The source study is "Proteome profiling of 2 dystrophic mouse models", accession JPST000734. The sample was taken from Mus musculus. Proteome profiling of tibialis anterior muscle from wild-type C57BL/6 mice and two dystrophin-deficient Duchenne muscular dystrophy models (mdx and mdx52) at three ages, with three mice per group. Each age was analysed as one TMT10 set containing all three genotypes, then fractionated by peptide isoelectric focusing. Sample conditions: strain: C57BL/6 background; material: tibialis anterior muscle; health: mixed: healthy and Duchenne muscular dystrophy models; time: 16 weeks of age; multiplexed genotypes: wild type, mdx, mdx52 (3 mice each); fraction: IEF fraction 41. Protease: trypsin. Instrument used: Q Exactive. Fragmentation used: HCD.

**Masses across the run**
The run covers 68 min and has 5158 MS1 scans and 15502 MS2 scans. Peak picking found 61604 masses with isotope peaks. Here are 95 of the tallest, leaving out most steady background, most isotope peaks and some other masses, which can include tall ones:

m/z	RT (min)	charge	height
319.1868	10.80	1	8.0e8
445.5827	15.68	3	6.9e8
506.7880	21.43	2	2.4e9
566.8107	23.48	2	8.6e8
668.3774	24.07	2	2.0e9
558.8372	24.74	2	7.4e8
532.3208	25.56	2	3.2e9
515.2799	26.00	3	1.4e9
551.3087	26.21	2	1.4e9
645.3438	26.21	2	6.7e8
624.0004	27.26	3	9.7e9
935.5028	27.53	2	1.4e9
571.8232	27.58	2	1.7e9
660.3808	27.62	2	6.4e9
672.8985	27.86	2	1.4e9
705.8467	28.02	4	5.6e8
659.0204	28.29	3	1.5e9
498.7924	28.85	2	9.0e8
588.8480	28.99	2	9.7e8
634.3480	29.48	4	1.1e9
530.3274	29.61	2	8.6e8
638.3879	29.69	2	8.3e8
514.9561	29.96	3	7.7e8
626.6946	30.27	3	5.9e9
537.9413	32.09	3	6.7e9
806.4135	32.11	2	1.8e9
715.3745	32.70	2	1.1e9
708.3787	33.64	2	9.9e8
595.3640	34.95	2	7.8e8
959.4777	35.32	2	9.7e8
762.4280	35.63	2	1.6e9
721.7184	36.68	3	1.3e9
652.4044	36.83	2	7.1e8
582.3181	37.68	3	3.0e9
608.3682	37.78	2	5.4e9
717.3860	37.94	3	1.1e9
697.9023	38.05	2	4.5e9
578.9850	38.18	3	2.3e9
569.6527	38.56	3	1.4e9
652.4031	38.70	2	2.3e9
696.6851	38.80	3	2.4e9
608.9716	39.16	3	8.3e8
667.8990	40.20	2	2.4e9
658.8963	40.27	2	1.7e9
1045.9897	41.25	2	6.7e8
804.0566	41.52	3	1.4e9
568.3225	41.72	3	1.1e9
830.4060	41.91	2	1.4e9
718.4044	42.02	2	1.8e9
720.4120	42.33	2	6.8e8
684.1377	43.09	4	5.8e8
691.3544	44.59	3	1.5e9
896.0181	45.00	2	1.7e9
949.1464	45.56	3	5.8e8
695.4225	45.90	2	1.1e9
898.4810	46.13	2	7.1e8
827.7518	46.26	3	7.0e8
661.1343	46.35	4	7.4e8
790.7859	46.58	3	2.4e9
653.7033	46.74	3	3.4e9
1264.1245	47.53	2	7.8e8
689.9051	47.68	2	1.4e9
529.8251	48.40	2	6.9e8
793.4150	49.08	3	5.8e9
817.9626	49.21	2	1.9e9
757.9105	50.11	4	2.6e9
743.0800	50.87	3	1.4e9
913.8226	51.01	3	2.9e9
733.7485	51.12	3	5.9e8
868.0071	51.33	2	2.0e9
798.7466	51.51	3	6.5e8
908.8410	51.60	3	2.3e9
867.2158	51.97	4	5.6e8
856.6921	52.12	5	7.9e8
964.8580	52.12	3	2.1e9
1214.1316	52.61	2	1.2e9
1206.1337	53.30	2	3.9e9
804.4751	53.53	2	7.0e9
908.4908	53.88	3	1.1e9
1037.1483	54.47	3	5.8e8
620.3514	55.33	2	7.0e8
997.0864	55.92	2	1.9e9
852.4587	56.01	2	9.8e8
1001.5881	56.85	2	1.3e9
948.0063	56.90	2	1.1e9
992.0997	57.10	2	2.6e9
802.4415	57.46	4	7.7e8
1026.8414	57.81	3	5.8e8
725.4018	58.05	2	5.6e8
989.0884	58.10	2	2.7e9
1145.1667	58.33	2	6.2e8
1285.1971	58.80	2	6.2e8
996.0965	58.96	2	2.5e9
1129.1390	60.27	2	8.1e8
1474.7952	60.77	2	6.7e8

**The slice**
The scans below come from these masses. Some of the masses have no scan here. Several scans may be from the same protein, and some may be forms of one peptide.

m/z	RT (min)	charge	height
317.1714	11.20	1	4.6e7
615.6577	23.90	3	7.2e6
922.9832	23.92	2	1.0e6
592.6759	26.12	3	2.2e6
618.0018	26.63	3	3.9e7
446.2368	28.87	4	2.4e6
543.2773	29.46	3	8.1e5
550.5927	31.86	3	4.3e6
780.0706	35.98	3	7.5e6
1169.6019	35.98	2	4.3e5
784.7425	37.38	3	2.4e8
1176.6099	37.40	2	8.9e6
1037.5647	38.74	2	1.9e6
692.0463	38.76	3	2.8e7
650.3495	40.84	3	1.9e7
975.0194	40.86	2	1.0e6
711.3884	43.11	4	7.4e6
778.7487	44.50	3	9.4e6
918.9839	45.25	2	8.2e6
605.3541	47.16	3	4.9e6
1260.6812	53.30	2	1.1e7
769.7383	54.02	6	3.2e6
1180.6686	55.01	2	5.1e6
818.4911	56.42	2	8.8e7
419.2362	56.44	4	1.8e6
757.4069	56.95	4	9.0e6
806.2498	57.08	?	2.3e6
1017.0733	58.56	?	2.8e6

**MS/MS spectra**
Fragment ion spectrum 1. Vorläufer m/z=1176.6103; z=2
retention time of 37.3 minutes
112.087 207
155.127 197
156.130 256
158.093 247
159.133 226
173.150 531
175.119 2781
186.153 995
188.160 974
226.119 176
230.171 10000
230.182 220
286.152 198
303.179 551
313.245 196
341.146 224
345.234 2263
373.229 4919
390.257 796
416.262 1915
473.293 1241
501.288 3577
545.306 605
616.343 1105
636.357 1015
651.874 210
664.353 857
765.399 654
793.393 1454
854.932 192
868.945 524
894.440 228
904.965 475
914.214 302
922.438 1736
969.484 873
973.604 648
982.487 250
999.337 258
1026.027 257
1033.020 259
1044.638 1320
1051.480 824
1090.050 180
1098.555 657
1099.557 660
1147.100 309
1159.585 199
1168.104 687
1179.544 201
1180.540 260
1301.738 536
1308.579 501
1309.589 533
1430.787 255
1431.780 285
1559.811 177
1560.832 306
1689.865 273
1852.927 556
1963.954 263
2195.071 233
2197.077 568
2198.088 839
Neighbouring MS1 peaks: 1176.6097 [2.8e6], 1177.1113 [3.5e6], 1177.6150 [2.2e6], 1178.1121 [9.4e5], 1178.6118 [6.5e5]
Ion assignments: y1 at 175.119; y2 at 303.179; y3 at 416.262; y4 at 545.306; y5 at 616.343; y6 at 973.604; y7 at 1044.638; y9 at 1301.738; y10 at 1430.787; b1 at 373.229; b2 at 501.288; b3 at 664.353; b4 at 793.393; b5 at 922.438; b6 at 1051.480; b7 at 1179.544; b8 at 1308.579; b10 2+ at 868.945; y1-NH3 at 158.093; y2-NH3 at 286.152; a1 at 345.234; a2 at 473.293; a3 at 636.357; a4 at 765.399; a5 at 894.440; parent-NH3 2+ at 1168.104; imm. R-NH3 at 112.087; intact tag at 230.171; b7 iso1 at 1180.540; b8 iso1 at 1309.589; y10 iso1 at 1431.780
Sequence: (tmt)-E(me)QYEEEQEAK(tmt)AELQR
How sure: 90%
Other contenders: none found
Protein: Myosin-4 (Myh4, Q5SX39) (or a close relative)

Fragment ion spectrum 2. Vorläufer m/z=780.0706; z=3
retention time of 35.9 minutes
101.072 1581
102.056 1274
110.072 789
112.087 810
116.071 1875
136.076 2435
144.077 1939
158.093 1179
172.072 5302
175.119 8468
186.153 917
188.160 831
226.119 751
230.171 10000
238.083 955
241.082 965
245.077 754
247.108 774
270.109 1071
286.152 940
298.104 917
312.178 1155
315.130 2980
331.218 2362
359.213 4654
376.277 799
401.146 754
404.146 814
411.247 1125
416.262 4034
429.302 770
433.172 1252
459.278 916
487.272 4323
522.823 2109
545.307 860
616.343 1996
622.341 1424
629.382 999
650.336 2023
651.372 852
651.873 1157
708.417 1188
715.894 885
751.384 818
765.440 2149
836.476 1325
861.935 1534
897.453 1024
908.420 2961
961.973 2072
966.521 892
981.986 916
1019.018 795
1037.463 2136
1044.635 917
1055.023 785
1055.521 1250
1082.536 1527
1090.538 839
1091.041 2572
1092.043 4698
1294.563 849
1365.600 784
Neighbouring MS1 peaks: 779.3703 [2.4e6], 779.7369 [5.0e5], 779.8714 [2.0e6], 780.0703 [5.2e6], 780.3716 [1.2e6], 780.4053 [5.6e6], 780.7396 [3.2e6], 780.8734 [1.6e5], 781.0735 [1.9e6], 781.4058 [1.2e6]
Compared with scan 1, this peptide measures about 14.02 Da lighter. The peaks in common include scan 1's y1, y3, y4, y5 and y7. Moved by the same mass: that scan's b1 to 359.213, b2 to 487.272, b3 to 650.336, b5 to 908.420, b6 to 1037.463.
Ion assignments: y1 at 175.119; y3 at 416.262; y4 at 545.307; y5 at 616.343; y7 at 1044.635; y7 2+ at 522.823; y9 2+ at 651.372; y10 2+ at 715.894; b1 at 359.213; b2 at 487.272; b3 at 650.336; b5 at 908.420; b6 at 1037.463; b8 at 1294.563; b9 at 1365.600; b10 2+ at 861.935; b11 2+ at 897.453; b12 2+ at 961.973; b14 2+ at 1082.536; y1-NH3 at 158.093; y2-NH3 at 286.152; y14-NH3 2+ at 981.986; a1 at 331.218; a2 at 459.278; a3 at 622.341; int. AK(tmt) at 429.302; int. EAK(tmt)A at 629.382; imm. Q at 101.072; imm. E at 102.056; imm. R-NH3 at 112.087; imm. Y at 136.076; intact tag at 230.171; y9 2+ iso1 at 651.873
Sequence: (tmt)-EQYEEEQEAK(tmt)AELQR
How sure: 99%
Other contenders: none found
Protein: Myosin-4 (Myh4, Q5SX39) (or a close relative)

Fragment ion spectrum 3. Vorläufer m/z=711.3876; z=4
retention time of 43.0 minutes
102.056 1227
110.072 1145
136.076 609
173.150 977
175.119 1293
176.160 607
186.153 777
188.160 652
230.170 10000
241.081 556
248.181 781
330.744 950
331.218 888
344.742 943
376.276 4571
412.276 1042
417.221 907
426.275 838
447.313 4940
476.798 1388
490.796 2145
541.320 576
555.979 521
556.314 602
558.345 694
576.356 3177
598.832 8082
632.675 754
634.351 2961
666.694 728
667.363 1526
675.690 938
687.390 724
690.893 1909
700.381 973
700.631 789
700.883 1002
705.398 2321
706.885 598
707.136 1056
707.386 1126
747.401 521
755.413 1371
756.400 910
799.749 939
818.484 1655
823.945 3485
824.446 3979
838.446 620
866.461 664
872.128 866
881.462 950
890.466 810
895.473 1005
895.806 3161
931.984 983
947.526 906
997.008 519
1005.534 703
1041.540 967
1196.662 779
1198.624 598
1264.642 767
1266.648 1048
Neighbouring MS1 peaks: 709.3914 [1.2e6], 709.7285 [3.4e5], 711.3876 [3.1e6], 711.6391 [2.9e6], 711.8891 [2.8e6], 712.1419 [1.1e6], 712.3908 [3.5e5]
Ion assignments: y1 at 376.276; y2 at 447.313; y3 at 576.356; y4 at 705.398; y5 at 818.484; y6 at 947.526; y9 2+ at 667.363; y12 2+ at 823.945; y13 2+ at 881.462; y14 2+ at 931.984; b1 at 331.218; b2 2+ at 344.742; b3 2+ at 426.275; b4 2+ at 490.796; b5 2+ at 541.320; b6 at 1196.662; b6 2+ at 598.832; b7 2+ at 634.351; b8 2+ at 690.893; b9 2+ at 755.413; b10 3+ at 555.979; b12 3+ at 632.675; b13 3+ at 675.690; b15 3+ at 756.400; b16 2+ at 1198.624; y3-H2O at 558.345; y4-H2O at 687.390; parent-H2O 4+ at 706.885; parent-NH3 4+ at 707.136; imm. E at 102.056; imm. Y at 136.076; intact tag at 230.170; b10 3+ iso1 at 556.314; parent-NH3 4+ iso1 at 707.386; y12 2+ iso1 at 824.446
Sequence: (tmt)-TK(tmt)YETDAIQ(deam)RTEELEEAK(tmt)
How sure: 99%
Other contenders: none found
Protein: Myosin-4 (Myh4, Q5SX39) (or a close relative)

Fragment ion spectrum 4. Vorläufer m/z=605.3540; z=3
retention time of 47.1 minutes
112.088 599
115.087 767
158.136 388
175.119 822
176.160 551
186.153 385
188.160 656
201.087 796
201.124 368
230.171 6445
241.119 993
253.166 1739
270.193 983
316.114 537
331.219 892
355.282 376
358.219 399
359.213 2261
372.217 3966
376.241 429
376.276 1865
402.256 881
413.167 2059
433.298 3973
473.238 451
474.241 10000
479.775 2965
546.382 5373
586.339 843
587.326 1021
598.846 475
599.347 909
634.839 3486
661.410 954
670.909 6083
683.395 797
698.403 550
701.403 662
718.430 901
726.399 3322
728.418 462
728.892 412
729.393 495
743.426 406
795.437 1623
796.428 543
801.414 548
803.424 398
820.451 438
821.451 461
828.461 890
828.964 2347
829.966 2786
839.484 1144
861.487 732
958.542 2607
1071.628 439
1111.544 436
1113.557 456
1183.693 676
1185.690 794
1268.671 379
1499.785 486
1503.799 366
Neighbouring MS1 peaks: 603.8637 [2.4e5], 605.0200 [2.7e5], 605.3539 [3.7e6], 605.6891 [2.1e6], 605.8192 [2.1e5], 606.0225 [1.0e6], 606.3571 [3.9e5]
Ion assignments: y1 at 376.276; y2 at 433.298; y3 at 546.382; y4 at 661.410; y5 at 718.430; y6 at 861.487; y7 at 958.542; y7 2+ at 479.775; y8 at 1071.628; y10 2+ at 670.909; y11 2+ at 728.418; b1 at 359.213; b2 at 474.241; b3 at 587.326; b4 at 743.426; b4 2+ at 372.217; b9 at 1268.671; b9 2+ at 634.839; y5-NH3 at 701.403; b4-NH3 at 726.399; b5-NH3 at 839.484; a1 at 331.219; parent-H2O 3+ at 599.347; int. E(me)G at 201.087; int. PE(me) at 241.119; int. LR at 270.193; int. E(me)GD at 316.114; int. PE(me)GD at 413.167; imm. R-NH3 at 112.088; intact tag at 230.171
Sequence: (tmt)-EDLRLPE(me)GDLGK(tmt)
How sure: 90%
Other contenders: none found
Protein: Eukaryotic translation initiation factor 5A-1 (Eif5a, P63242)

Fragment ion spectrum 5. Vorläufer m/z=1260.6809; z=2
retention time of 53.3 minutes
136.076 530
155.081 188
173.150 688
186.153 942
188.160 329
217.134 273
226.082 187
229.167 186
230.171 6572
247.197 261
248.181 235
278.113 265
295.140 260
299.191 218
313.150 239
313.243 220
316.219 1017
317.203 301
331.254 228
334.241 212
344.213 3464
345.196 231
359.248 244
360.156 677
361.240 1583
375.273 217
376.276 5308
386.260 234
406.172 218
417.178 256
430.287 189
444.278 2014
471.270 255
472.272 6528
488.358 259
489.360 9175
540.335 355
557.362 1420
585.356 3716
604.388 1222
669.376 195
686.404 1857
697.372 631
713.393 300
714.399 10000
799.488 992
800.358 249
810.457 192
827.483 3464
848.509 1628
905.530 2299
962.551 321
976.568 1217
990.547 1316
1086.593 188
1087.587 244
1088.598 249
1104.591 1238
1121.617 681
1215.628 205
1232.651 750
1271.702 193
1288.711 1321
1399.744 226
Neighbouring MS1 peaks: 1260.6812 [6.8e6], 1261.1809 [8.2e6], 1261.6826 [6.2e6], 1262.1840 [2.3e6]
Ion assignments: y1 at 376.276; y2 at 489.360; y3 at 604.388; y5 at 848.509; y6 at 905.530; y7 at 976.568; y10 at 1288.711; b1 at 344.213; b2 at 472.272; b3 at 585.356; b4 at 714.399; b5 at 827.483; b6 at 990.547; b7 at 1104.591; b8 at 1232.651; y1-NH3 at 359.248; y11-NH3 at 1399.744; b4-NH3 at 697.372; b5-NH3 at 810.457; b8-NH3 at 1215.628; a1 at 316.219; a2 at 444.278; a3 at 557.362; a4 at 686.404; a5 at 799.488; a6 at 962.551; int. GP at 155.081; int. YN at 278.113; int. QPS-H2O at 295.140; int. QPS at 313.150; int. PFD at 360.156; int. YNQ at 406.172; int. GPFD at 417.178; imm. Y at 136.076; intact tag at 230.171
Sequence: (tmt)-NQLEIYNQPSQAGPFDIK(tmt)
How sure: 99%
Other contenders: none found
Protein: Dystrophin (Dmd, P11531)

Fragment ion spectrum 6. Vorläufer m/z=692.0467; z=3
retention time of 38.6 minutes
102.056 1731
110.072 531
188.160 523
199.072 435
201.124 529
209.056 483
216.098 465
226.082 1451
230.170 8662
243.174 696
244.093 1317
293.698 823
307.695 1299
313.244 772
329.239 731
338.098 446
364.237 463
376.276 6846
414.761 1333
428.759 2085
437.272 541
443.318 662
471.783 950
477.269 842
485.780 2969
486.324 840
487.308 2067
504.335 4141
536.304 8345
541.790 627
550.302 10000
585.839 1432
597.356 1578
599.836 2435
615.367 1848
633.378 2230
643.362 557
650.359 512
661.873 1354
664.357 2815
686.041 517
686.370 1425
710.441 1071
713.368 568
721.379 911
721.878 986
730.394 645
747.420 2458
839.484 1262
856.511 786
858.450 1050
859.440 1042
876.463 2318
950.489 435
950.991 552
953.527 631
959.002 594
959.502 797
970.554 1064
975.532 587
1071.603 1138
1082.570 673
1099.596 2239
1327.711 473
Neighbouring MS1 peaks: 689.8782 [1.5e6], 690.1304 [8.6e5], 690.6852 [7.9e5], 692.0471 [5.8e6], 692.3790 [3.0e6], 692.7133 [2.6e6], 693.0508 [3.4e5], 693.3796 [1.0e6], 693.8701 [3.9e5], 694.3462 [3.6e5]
Ion assignments: y1 at 376.276; y2 at 504.335; y3 at 633.378; y4 at 747.420; y5 at 876.463; y6 at 975.532; b1 at 329.239; b2 2+ at 243.174; b3 2+ at 307.695; b4 2+ at 364.237; b5 at 856.511; b5 2+ at 428.759; b6 at 970.554; b6 2+ at 485.780; b7 at 1099.596; b7 2+ at 550.302; b8 2+ at 599.836; b9 at 1327.711; b9 2+ at 664.357; b10 2+ at 721.379; y2-H2O at 486.324; y2-NH3 at 487.308; y3-H2O at 615.367; y4-NH3 at 730.394; y5-H2O at 858.450; y5-NH3 at 859.440; b3-NH3 at 597.356; b4-NH3 at 710.441; b5-NH3 at 839.484; b6-NH3 at 953.527; b6-NH3 2+ at 477.269; b7-NH3 at 1082.570; b7-NH3 2+ at 541.790; a7 at 1071.603; parent-H2O 3+ at 686.041; parent-NH3 3+ at 686.370; int. EN-CO at 216.098; int. EN-H2O at 226.082; int. EN at 244.093; imm. E at 102.056; intact tag at 230.170; b10 2+ iso1 at 721.878
Sequence: (tmt)-VRELENEVENEQK(tmt)
How sure: 99%
Other contenders: none found
Protein: Myosin-4 (Myh4, Q5SX39)

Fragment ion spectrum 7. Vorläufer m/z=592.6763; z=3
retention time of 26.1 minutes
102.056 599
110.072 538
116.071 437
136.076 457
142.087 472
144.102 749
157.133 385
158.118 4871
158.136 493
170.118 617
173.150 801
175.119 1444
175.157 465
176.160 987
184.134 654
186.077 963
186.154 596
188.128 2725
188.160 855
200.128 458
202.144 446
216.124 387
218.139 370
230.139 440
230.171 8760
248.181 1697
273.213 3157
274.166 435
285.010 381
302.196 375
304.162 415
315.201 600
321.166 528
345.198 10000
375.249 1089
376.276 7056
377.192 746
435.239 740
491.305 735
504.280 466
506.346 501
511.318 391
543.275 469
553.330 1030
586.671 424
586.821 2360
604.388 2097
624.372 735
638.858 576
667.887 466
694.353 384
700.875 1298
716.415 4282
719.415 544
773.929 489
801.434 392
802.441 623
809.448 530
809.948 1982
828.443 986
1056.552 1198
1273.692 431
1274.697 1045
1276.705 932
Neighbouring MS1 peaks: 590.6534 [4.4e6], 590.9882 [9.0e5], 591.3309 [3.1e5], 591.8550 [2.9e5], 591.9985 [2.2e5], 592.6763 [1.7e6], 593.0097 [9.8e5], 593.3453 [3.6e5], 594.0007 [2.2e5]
Ion assignments: y1 at 376.276; y2 at 491.305; y3 at 604.388; y4 at 719.415; y7 2+ at 624.372; y8 2+ at 667.887; y9 2+ at 716.415; b1 at 345.198; b7 2+ at 586.821; b9 2+ at 700.875; parent-H2O 3+ at 586.671; int. PSGNK(tmt)D at 828.443; intact tag at 230.171
Sequence: (tmt)-DPSGNK(tmt)DLDK(tmt)
How sure: 99%
Other contenders: none found
Protein: Supervillin (Svil, Q8K4L3)

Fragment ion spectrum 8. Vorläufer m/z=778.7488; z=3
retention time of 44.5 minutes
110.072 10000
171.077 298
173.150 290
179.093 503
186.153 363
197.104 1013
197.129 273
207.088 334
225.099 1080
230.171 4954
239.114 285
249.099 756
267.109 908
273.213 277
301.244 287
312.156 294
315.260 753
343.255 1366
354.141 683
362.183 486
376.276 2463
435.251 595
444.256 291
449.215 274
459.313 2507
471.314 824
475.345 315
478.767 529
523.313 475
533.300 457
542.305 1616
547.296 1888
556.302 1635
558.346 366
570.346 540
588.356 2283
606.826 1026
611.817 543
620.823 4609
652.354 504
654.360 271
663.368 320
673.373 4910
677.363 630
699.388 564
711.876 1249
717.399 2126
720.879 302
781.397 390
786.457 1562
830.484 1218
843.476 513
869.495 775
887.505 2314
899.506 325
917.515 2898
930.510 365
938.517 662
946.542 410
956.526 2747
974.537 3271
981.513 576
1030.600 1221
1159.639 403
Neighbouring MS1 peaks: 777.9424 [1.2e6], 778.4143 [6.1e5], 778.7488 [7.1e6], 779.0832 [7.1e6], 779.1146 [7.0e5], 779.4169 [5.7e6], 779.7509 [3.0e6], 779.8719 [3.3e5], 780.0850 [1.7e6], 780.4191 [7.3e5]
Ion assignments: y1 at 376.276; y2 at 523.313; y3 at 652.354; y4 at 781.397; y6 at 981.513; b1 at 343.255; b2 at 471.314; b3 at 558.346; b4 at 673.373; b5 at 786.457; b6 at 887.505; b7 at 974.537; b8 2+ at 556.302; b9 2+ at 620.823; b10 2+ at 677.363; b11 2+ at 720.879; y2-CH4SO at 459.313; y3-CH4SO at 588.356; y4-CH4SO at 717.399; y5-CH4SO at 830.484; y6-CH4SO at 917.515; y7-CH4SO at 1030.600; y8-CH4SO at 1159.639; b6-H2O at 869.495; b7-H2O at 956.526; b8-H2O 2+ at 547.296; b9-H2O 2+ at 611.817; b11-H2O 2+ at 711.876; a1 at 315.260; a7 at 946.542; int. SH-CO at 197.104; int. SH-H2O at 207.088; int. SH at 225.099; int. HE-CO at 239.114; int. HE-H2O at 249.099; int. HE at 267.109; int. SHE at 354.141; imm. H at 110.072; intact tag at 230.171
Sequence: (tmt)-IQSDLTSHEISLEEM(ox)K(tmt)
How sure: 99%
Other contenders: none found
Protein: Dystrophin (Dmd, P11531)

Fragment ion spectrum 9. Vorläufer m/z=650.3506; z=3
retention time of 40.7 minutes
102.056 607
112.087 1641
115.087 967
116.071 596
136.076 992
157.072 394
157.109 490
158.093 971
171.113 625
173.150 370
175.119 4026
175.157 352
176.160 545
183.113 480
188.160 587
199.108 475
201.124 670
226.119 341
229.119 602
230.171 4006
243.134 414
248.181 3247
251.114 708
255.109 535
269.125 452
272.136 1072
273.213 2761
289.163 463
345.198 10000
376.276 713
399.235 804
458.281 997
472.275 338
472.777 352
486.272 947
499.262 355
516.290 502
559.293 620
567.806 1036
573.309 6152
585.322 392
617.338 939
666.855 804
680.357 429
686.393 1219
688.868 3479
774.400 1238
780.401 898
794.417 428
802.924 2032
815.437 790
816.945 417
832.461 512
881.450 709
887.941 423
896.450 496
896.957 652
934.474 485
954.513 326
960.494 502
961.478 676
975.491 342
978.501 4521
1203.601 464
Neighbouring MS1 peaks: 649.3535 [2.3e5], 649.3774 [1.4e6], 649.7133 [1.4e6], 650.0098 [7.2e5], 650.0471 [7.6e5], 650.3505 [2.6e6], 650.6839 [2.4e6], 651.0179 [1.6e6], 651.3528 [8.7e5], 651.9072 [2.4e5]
Ion assignments: y1 at 175.119; y2 at 289.163; y4 at 516.290; y5 at 617.338; y6 at 780.401; y7 at 881.450; y8 at 978.501; y9 2+ at 567.806; y11 2+ at 688.868; y13 2+ at 802.924; b1 at 345.198; b2 at 458.281; b3 at 573.309; b4 at 686.393; b5 at 815.437; b6 2+ at 486.272; b8 2+ at 585.322; b9 2+ at 666.855; b11 2+ at 774.400; y1-H2O at 157.109; y1-NH3 at 158.093; y2-NH3 at 272.136; y4-NH3 at 499.262; y8-H2O at 960.494; y8-NH3 at 961.478; y9-NH3 2+ at 559.293; y11-NH3 2+ at 680.357; y13-NH3 2+ at 794.417; b6-NH3 at 954.513; int. PT-CO at 171.113; int. PT at 199.108; int. LD-CO at 201.124; int. LD at 229.119; int. IE at 243.134; int. IER at 399.235; imm. E at 102.056; imm. R-NH3 at 112.087; imm. Y at 136.076; intact tag at 230.171
Sequence: (tmt)-N(deam)LDIERPTYTNLNR
How sure: 99%
Other contenders: none found
Protein: Tubulin alpha-4A chain (Tuba4a, P68368) (or a close relative)

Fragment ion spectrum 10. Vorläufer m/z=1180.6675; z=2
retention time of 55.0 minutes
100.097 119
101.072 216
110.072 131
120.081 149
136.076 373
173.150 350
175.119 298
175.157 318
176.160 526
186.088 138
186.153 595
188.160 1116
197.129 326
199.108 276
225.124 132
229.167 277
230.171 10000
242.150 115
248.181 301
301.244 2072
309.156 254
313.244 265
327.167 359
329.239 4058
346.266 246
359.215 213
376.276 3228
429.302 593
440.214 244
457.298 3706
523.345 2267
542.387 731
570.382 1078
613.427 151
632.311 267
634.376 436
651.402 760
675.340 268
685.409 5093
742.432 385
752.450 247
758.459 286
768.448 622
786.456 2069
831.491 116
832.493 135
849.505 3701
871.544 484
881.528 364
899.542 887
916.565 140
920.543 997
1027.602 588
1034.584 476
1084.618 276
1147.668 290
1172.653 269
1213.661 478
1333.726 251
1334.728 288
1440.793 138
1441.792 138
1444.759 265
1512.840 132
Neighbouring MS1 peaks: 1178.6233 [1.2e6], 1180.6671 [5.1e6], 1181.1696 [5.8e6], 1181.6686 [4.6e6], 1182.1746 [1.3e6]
Ion assignments: y1 at 376.276; y2 at 523.345; y3 at 651.402; y4 at 752.450; y5 at 849.505; y6 at 920.543; y7 at 1034.584; y8 at 1147.668; y10 at 1333.726; b1 at 329.239; b2 at 457.298; b3 at 570.382; b4 at 685.409; b5 at 786.456; b6 at 899.542; b7 at 1027.602; b8 at 1084.618; b9 at 1213.661; b11 at 1440.793; y3-NH3 at 634.376; y5-H2O at 831.491; y11-NH3 at 1444.759; b5-H2O at 768.448; b6-H2O at 881.528; a1 at 301.244; a2 at 429.302; a3 at 542.387; a5 at 758.459; a6 at 871.544; int. QG at 186.088; int. PT at 199.108; int. QL at 242.150; int. PTQ-H2O at 309.156; int. PTQ at 327.167; imm. Q at 101.072; imm. F at 120.081; intact tag at 230.171; y10 iso1 at 1334.728; b11 iso1 at 1441.792
Sequence: (tmt)-VQLDTIQGELNAPTQFK(tmt)
How sure: 99%
Other contenders: none found
Protein: Nuclear pore complex protein Nup54 (Nup54, Q8BTS4)

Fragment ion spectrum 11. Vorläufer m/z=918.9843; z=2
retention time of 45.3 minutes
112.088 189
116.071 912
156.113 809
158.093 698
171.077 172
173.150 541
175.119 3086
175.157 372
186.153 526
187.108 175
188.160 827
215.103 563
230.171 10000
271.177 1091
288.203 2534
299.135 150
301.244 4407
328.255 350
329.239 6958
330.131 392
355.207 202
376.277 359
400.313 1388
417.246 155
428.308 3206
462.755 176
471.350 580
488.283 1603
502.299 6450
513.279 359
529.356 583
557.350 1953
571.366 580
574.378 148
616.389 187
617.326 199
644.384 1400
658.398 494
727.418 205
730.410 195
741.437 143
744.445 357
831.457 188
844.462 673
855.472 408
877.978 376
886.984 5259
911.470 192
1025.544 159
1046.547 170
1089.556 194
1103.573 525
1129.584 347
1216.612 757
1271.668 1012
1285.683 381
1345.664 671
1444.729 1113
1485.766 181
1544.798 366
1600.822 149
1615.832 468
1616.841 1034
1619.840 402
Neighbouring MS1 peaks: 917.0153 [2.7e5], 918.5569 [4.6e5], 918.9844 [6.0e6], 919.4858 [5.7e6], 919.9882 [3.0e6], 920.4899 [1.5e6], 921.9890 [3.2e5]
Ion assignments: none
Sequence: none found

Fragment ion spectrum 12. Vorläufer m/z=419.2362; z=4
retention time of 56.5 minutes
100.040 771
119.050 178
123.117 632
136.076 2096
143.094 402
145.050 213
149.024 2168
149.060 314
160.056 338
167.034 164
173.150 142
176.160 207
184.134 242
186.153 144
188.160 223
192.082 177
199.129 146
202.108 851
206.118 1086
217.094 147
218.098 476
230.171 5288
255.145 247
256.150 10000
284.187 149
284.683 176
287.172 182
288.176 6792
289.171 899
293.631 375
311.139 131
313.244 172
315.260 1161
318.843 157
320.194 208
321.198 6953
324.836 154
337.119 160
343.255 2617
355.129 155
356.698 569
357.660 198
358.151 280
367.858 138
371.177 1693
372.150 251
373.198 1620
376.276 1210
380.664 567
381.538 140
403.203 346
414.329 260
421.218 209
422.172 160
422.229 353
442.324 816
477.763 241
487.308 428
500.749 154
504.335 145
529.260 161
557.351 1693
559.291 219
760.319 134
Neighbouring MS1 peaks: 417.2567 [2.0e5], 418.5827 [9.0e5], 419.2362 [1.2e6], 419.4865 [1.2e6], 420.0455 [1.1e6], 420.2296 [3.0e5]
Ion assignments: y1 at 376.276; y2 at 504.335; y5 2+ at 421.218; y6 2+ at 477.763; y7 2+ at 559.291; b1 at 343.255; b2 at 442.324; b3 at 557.351; y2-NH3 at 487.308; a1 at 315.260; a2 at 414.329; imm. Y at 136.076; intact tag at 230.171
Sequence: (tmt)-LVDYLEGIQK(tmt) and a calcium ion in place of two protons (+37.947 Da), position not fixed by the fragments
How sure: 90%
Other contenders: none found
Protein: Cytochrome c oxidase assembly factor 7 (Coa7, Q921H9)

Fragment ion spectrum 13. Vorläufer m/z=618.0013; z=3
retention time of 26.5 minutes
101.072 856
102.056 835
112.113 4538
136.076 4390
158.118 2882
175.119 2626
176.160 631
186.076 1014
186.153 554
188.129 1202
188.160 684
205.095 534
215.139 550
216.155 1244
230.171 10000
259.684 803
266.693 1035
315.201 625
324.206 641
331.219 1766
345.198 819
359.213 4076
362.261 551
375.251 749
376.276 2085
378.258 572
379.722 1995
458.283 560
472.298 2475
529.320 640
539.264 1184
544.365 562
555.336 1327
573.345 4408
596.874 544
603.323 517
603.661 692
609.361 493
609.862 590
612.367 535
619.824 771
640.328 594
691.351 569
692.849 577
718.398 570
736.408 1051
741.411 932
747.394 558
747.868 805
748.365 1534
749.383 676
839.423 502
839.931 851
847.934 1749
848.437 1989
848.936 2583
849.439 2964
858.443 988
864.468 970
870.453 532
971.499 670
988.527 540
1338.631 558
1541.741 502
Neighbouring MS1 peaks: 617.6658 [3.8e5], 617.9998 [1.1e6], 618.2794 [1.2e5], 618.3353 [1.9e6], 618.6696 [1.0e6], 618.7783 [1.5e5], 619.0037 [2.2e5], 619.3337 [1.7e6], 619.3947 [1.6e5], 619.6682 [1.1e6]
Ion assignments: y1 at 376.276; y2 2+ at 266.693; y3 2+ at 315.201; y4 2+ at 379.722; y6 at 988.527; y8 2+ at 640.328; y10 2+ at 747.394; b1 at 359.213; b2 at 472.298; b3 at 573.345; b4 at 736.408; b5 at 864.468; y3-NH3 at 612.367; y4-NH3 at 741.411; y5-NH3 at 870.453; y6-NH3 at 971.499; b3-H2O at 555.336; b4-H2O at 718.398; a1 at 331.219; imm. Q at 101.072; imm. E at 102.056; imm. Y at 136.076; intact tag at 230.171
Sequence: (tmt)-ELTYQTEED(-h2o)RK(tmt)
How sure: 90%
Other contenders: none found
Protein: Myosin-4 (Myh4, Q5SX39) (or a close relative)

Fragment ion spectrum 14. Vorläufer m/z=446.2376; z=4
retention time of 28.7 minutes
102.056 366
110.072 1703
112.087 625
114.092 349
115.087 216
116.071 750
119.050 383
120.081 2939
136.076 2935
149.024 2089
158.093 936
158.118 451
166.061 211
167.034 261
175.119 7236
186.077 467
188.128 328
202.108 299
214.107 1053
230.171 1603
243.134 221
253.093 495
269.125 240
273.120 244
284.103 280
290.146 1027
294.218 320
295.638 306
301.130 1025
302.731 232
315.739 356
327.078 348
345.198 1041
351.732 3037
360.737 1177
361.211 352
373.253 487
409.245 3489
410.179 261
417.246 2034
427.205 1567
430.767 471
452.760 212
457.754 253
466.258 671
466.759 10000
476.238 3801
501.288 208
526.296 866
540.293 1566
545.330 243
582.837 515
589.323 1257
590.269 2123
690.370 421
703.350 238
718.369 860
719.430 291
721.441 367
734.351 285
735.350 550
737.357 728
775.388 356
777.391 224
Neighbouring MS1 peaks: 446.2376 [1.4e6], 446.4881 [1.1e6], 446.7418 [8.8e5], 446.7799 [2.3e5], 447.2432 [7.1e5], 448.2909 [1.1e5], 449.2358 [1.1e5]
Ion assignments: y1 at 175.119; y2 at 290.146; y3 at 427.205; y3 2+ at 214.107; y4 at 590.269; y4 2+ at 295.638; y5 at 703.350; b1 2+ at 294.218; b2 2+ at 351.732; b3 2+ at 409.245; b4 2+ at 466.759; b5 2+ at 540.293; y1-NH3 at 158.093; y2-NH3 at 273.120; y3-NH3 at 410.179; b4-H2O 2+ at 457.754; int. HD at 253.093; int. YH at 301.130; imm. H at 110.072; imm. R-NH3 at 112.087; imm. F at 120.081; imm. Y at 136.076; intact tag at 230.171
Sequence: (tmt)-K(tmt)DN(deam)DFIYHDR
How sure: 99%
Other contenders: none found
Protein: Programmed cell death 6-interacting protein (Pdcd6ip, Q9WU78)

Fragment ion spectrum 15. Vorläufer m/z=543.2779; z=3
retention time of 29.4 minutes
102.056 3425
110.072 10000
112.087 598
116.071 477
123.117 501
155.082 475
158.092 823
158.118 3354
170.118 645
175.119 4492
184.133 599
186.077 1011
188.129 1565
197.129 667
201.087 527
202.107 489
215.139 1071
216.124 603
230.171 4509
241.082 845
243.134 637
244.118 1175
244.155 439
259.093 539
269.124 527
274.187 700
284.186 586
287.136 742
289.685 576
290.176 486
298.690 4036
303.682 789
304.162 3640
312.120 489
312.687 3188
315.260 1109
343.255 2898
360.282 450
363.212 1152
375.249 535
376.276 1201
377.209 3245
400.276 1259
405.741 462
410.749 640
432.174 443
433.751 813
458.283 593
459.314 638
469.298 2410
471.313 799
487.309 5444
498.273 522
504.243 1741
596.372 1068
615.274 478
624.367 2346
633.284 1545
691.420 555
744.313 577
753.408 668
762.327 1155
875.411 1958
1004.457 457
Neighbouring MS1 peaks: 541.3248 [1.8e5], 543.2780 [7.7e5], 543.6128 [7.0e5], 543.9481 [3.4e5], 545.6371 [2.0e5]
Ion assignments: y1 at 175.119; y2 at 304.162; y4 at 504.243; y5 at 633.284; y6 at 762.327; y7 at 875.411; y8 at 1004.457; b1 at 343.255; b2 at 471.313; b3 at 624.367; b3 2+ at 312.687; b4 at 753.408; b4 2+ at 377.209; b5 2+ at 433.751; b6 2+ at 498.273; y1-NH3 at 158.092; y2-NH3 at 287.136; y5-H2O at 615.274; y6-H2O at 744.313; b3-H2O 2+ at 303.682; a1 at 315.260; a3 at 596.372; int. EA at 201.087; int. EL-CO at 215.139; int. EE-H2O at 241.082; int. EL at 243.134; int. EE at 259.093; imm. E at 102.056; imm. H at 110.072; imm. R-NH3 at 112.087; intact tag at 230.171
Sequence: (tmt)-IQH(ox)ELEEAEER
How sure: 30%
Other contenders: (tmt)-LQH(ox)ELEEAEER, 30%
Protein: Myosin-4 (Myh4, Q5SX39) (or a close relative), if the peptide is right

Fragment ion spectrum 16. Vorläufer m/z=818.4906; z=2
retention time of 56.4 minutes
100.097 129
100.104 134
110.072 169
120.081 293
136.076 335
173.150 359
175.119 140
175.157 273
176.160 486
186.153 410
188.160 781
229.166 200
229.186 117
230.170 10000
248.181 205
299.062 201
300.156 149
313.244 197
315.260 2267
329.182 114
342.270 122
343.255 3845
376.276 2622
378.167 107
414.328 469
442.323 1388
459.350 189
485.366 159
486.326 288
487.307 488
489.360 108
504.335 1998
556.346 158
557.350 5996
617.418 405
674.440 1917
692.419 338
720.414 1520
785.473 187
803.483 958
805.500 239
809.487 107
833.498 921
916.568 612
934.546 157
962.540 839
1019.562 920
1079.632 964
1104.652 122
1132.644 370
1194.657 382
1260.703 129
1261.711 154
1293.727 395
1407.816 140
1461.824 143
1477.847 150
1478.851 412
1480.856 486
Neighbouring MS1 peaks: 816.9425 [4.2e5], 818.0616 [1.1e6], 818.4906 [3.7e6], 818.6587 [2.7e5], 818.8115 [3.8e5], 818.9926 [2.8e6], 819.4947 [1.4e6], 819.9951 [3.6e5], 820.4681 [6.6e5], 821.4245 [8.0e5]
Compared with scan 12, this peptide measures about 37.95 Da lighter. Recurring here: that scan's b1, b2, b3, y1 and y2.
Ion assignments: y1 at 376.276; y2 at 504.335; y3 at 617.418; y4 at 674.440; y5 at 803.483; y6 at 916.568; y7 at 1079.632; y8 at 1194.657; y9 at 1293.727; b1 at 343.255; b2 at 442.323; b3 at 557.350; b4 at 720.414; b5 at 833.498; b6 at 962.540; b7 at 1019.562; b8 at 1132.644; b9 at 1260.703; y2-H2O at 486.326; y2-NH3 at 487.307; y5-H2O at 785.473; a1 at 315.260; a2 at 414.328; a4 at 692.419; a5 at 805.500; a6 at 934.546; a8 at 1104.652; parent-H2O 2+ at 809.487; int. LEG at 300.156; int. VDY at 378.167; imm. Y at 136.076; intact tag at 230.170; b9 iso1 at 1261.711
Sequence: (tmt)-LVDYLEGIQK(tmt)
How sure: 99%
Other contenders: none found
Protein: Cytochrome c oxidase assembly factor 7 (Coa7, Q921H9)

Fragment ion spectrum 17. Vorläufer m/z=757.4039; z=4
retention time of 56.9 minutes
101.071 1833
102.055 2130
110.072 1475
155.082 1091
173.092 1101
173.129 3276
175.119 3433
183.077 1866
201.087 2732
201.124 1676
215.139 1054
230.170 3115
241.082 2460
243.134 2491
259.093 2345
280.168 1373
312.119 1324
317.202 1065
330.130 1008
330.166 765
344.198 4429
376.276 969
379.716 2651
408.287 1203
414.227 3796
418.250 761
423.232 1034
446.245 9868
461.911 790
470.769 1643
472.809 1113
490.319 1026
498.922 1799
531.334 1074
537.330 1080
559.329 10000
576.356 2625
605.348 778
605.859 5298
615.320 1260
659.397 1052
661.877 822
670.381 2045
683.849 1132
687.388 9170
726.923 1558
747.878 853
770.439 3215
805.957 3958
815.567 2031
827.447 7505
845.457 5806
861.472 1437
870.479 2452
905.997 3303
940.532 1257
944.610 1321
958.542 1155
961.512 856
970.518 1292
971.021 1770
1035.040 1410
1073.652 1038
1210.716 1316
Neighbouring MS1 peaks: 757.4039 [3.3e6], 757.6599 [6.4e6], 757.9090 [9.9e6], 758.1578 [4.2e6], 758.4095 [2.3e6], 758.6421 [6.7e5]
Ion assignments: y1 at 175.119; y5 at 815.567; y5 2+ at 408.287; y6 at 944.610; y6 2+ at 472.809; y7 at 1073.652; y7 2+ at 537.330; y8 at 1210.716; y8 2+ at 605.859; y9 2+ at 670.381; y10 2+ at 726.923; y11 2+ at 770.439; y12 2+ at 805.957; y13 2+ at 870.479; y14 2+ at 905.997; y15 2+ at 970.518; y16 2+ at 1035.040; b1 at 317.202; b2 at 446.245; b3 at 559.329; b4 at 687.388; b6 at 845.457; b7 at 958.542; y13-H2O 2+ at 861.472; y15-H2O 2+ at 961.512; b6-H2O at 827.447; b7-H2O at 940.532; a2 at 418.250; a3 at 531.334; a4 at 659.397; int. EA-CO at 173.092; int. SL-CO at 173.129; int. EA-H2O at 183.077; int. EA at 201.087; int. SL at 201.124; int. EL-CO at 215.139; int. EE-H2O at 241.082; int. EL at 243.134; int. EE at 259.093; int. EEA-H2O at 312.119; int. EEA at 330.130; int. SLE at 330.166; imm. Q at 101.071; imm. E at 102.055; imm. H at 110.072; intact tag at 230.170; y15 2+ iso1 at 971.021
Sequence: (tmt)-SELQASLEEAEASLEHEEGK(tmt)ILR
How sure: 90%
Other contenders: none found
Protein: Myosin-4 (Myh4, Q5SX39)

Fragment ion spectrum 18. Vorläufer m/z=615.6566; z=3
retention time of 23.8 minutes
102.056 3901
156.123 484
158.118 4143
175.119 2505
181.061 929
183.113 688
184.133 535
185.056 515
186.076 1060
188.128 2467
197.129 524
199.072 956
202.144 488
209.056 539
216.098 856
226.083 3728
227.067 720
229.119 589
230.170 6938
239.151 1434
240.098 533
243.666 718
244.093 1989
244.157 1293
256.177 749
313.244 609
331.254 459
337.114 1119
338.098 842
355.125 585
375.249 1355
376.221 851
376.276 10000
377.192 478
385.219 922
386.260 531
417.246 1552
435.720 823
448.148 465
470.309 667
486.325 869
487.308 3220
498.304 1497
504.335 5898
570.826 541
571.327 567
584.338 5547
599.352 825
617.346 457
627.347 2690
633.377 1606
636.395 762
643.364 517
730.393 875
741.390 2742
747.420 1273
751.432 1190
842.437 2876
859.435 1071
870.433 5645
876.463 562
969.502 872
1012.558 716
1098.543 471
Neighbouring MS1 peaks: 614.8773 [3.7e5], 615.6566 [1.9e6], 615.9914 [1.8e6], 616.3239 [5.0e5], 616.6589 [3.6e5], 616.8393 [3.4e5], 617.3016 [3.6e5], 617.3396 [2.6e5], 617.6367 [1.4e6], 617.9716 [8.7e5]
Compared with scan 6, the neutral mass is about 229.17 Da lighter. Recurring here: scan 6's y1, y2, y3, y4 and y5. Shifted by that mass, divided by the ion's charge: scan 6's b5 to 627.347, b6 to 741.390, b7 to 870.433, b7 2+ to 435.720, b9 to 1098.543.
Ion assignments: y1 at 376.276; y2 at 504.335; y3 at 633.377; y4 at 747.420; y5 at 876.463; b2 at 256.177; b3 at 385.219; b4 at 498.304; b5 at 627.347; b6 at 741.390; b7 at 870.433; b7 2+ at 435.720; b8 at 969.502; b9 at 1098.543; y2-H2O at 486.325; y2-NH3 at 487.308; y2-NH3 2+ at 244.157; y4-NH3 at 730.393; y5-NH3 at 859.435; b2-NH3 at 239.151; a4 at 470.309; a5 at 599.352; a7 at 842.437; int. EN-CO at 216.098; int. EN-H2O at 226.083; int. EV at 229.119; int. EN at 244.093; imm. E at 102.056; intact tag at 230.170
Sequence: VRELENEVENEQK(tmt)
How sure: 99%
Other contenders: none found
Protein: Myosin-4 (Myh4, Q5SX39)

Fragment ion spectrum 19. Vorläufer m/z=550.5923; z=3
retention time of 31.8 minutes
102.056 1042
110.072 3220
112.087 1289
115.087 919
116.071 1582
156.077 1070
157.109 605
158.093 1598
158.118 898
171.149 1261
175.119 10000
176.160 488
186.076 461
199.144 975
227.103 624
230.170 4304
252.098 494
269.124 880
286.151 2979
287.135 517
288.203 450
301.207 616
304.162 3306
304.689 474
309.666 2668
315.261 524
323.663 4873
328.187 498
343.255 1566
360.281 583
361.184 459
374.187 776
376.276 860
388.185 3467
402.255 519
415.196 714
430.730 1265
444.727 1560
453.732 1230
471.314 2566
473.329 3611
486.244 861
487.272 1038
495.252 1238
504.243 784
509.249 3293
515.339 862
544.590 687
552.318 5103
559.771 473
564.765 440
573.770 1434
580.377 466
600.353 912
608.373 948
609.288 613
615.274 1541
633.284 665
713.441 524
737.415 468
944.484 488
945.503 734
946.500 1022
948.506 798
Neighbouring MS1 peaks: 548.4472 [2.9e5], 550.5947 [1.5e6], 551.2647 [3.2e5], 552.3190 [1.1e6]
Ion assignments: y1 at 175.119; y2 at 304.162; y4 at 504.243; y5 at 633.284; b1 at 343.255; b2 at 471.314; b3 at 608.373; b3 2+ at 304.689; b4 2+ at 388.185; b5 2+ at 444.727; b6 2+ at 509.249; b7 2+ at 573.770; b8 2+ at 609.288; y1-H2O at 157.109; y1-NH3 at 158.093; y2-H2O at 286.151; y2-NH3 at 287.135; y3-H2O at 415.196; y5-H2O at 615.274; b7-H2O 2+ at 564.765; a1 at 315.261; a3 at 580.377; parent-H2O 3+ at 544.590; imm. E at 102.056; imm. H at 110.072; imm. R-NH3 at 112.087; intact tag at 230.170
Sequence: (tmt)-IQHELEEAEER with a calcium ion in place of two protons (+37.947 Da) (unlocalised)
How sure: 45%
Other contenders: (tmt)-LQHELEEAEER plus a calcium ion in place of two protons (+37.947 Da), site not determined, 45%
Protein: Myosin-4 (Myh4, Q5SX39) (or a close relative)

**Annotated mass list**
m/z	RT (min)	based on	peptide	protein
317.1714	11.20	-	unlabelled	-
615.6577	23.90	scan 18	VRELENEVENEQK(tmt)	Myh4
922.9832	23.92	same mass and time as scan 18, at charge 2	VRELENEVENEQK(tmt)	Myh4
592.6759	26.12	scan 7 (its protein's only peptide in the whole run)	(tmt)-DPSGNK(tmt)DLDK(tmt)	Svil (rests on one peptide)
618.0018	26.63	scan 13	(tmt)-ELTYQTEED(-h2o)RK(tmt)	Myh4 (or a close relative)
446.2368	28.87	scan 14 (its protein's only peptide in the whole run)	(tmt)-K(tmt)DN(deam)DFIYHDR	Pdcd6ip (rests on one peptide)
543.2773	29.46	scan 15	(tmt)-IQH(ox)ELEEAEER (only a guess)	Myh4 (or a close relative), if the peptide is right
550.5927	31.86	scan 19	(tmt)-IQHELEEAEER, carrying a calcium ion in place of two protons (+37.947 Da) at an undetermined site (I or L uncertain)	Myh4 (or a close relative)
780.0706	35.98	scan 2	(tmt)-EQYEEEQEAK(tmt)AELQR	Myh4 (or a close relative)
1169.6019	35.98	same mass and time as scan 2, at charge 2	(tmt)-EQYEEEQEAK(tmt)AELQR	Myh4 (or a close relative)
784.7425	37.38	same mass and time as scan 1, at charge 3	(tmt)-E(me)QYEEEQEAK(tmt)AELQR	Myh4 (or a close relative)
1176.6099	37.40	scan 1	(tmt)-E(me)QYEEEQEAK(tmt)AELQR	Myh4 (or a close relative)
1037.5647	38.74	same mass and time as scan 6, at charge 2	(tmt)-VRELENEVENEQK(tmt)	Myh4
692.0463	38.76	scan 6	(tmt)-VRELENEVENEQK(tmt)	Myh4
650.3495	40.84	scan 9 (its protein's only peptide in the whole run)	(tmt)-N(deam)LDIERPTYTNLNR	Tuba4a (or a close relative) (rests on one peptide)
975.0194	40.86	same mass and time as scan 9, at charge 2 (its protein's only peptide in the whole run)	(tmt)-N(deam)LDIERPTYTNLNR	Tuba4a (or a close relative) (rests on one peptide)
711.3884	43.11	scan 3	(tmt)-TK(tmt)YETDAIQ(deam)RTEELEEAK(tmt)	Myh4 (or a close relative)
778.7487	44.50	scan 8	(tmt)-IQSDLTSHEISLEEM(ox)K(tmt)	Dmd
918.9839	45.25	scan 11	unlabelled	-
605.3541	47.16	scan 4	(tmt)-EDLRLPE(me)GDLGK(tmt)	Eif5a
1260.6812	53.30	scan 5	(tmt)-NQLEIYNQPSQAGPFDIK(tmt)	Dmd
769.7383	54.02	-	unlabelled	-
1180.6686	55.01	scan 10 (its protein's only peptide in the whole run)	(tmt)-VQLDTIQGELNAPTQFK(tmt)	Nup54 (rests on one peptide)
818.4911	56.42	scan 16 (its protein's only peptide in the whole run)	(tmt)-LVDYLEGIQK(tmt)	Coa7 (rests on one peptide)
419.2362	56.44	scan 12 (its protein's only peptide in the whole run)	(tmt)-LVDYLEGIQK(tmt) + a calcium ion in place of two protons (+37.947 Da) (site open)	Coa7 (rests on one peptide)
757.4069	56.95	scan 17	(tmt)-SELQASLEEAEASLEHEEGK(tmt)ILR	Myh4
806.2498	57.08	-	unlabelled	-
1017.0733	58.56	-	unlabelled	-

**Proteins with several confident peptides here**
- Scans 1, 2, 3, 6, 13, 17, 18 and 19: 6 peptides of Myosin-4 (Myh4, Q5SX39). These scans cover residues 1349-1363, 1377-1394, 1542-1564, 1823-1835, 1853-1863 and 1903-1913 of its 1939 residues. 4 of the peptides could also come from a close relative. Scan 15 may belong here too.
- Scans 5 and 8: 2 peptides of Dystrophin (Dmd, P11531). These scans cover residues 1415-1430 and 2342-2359 of its 3678 residues.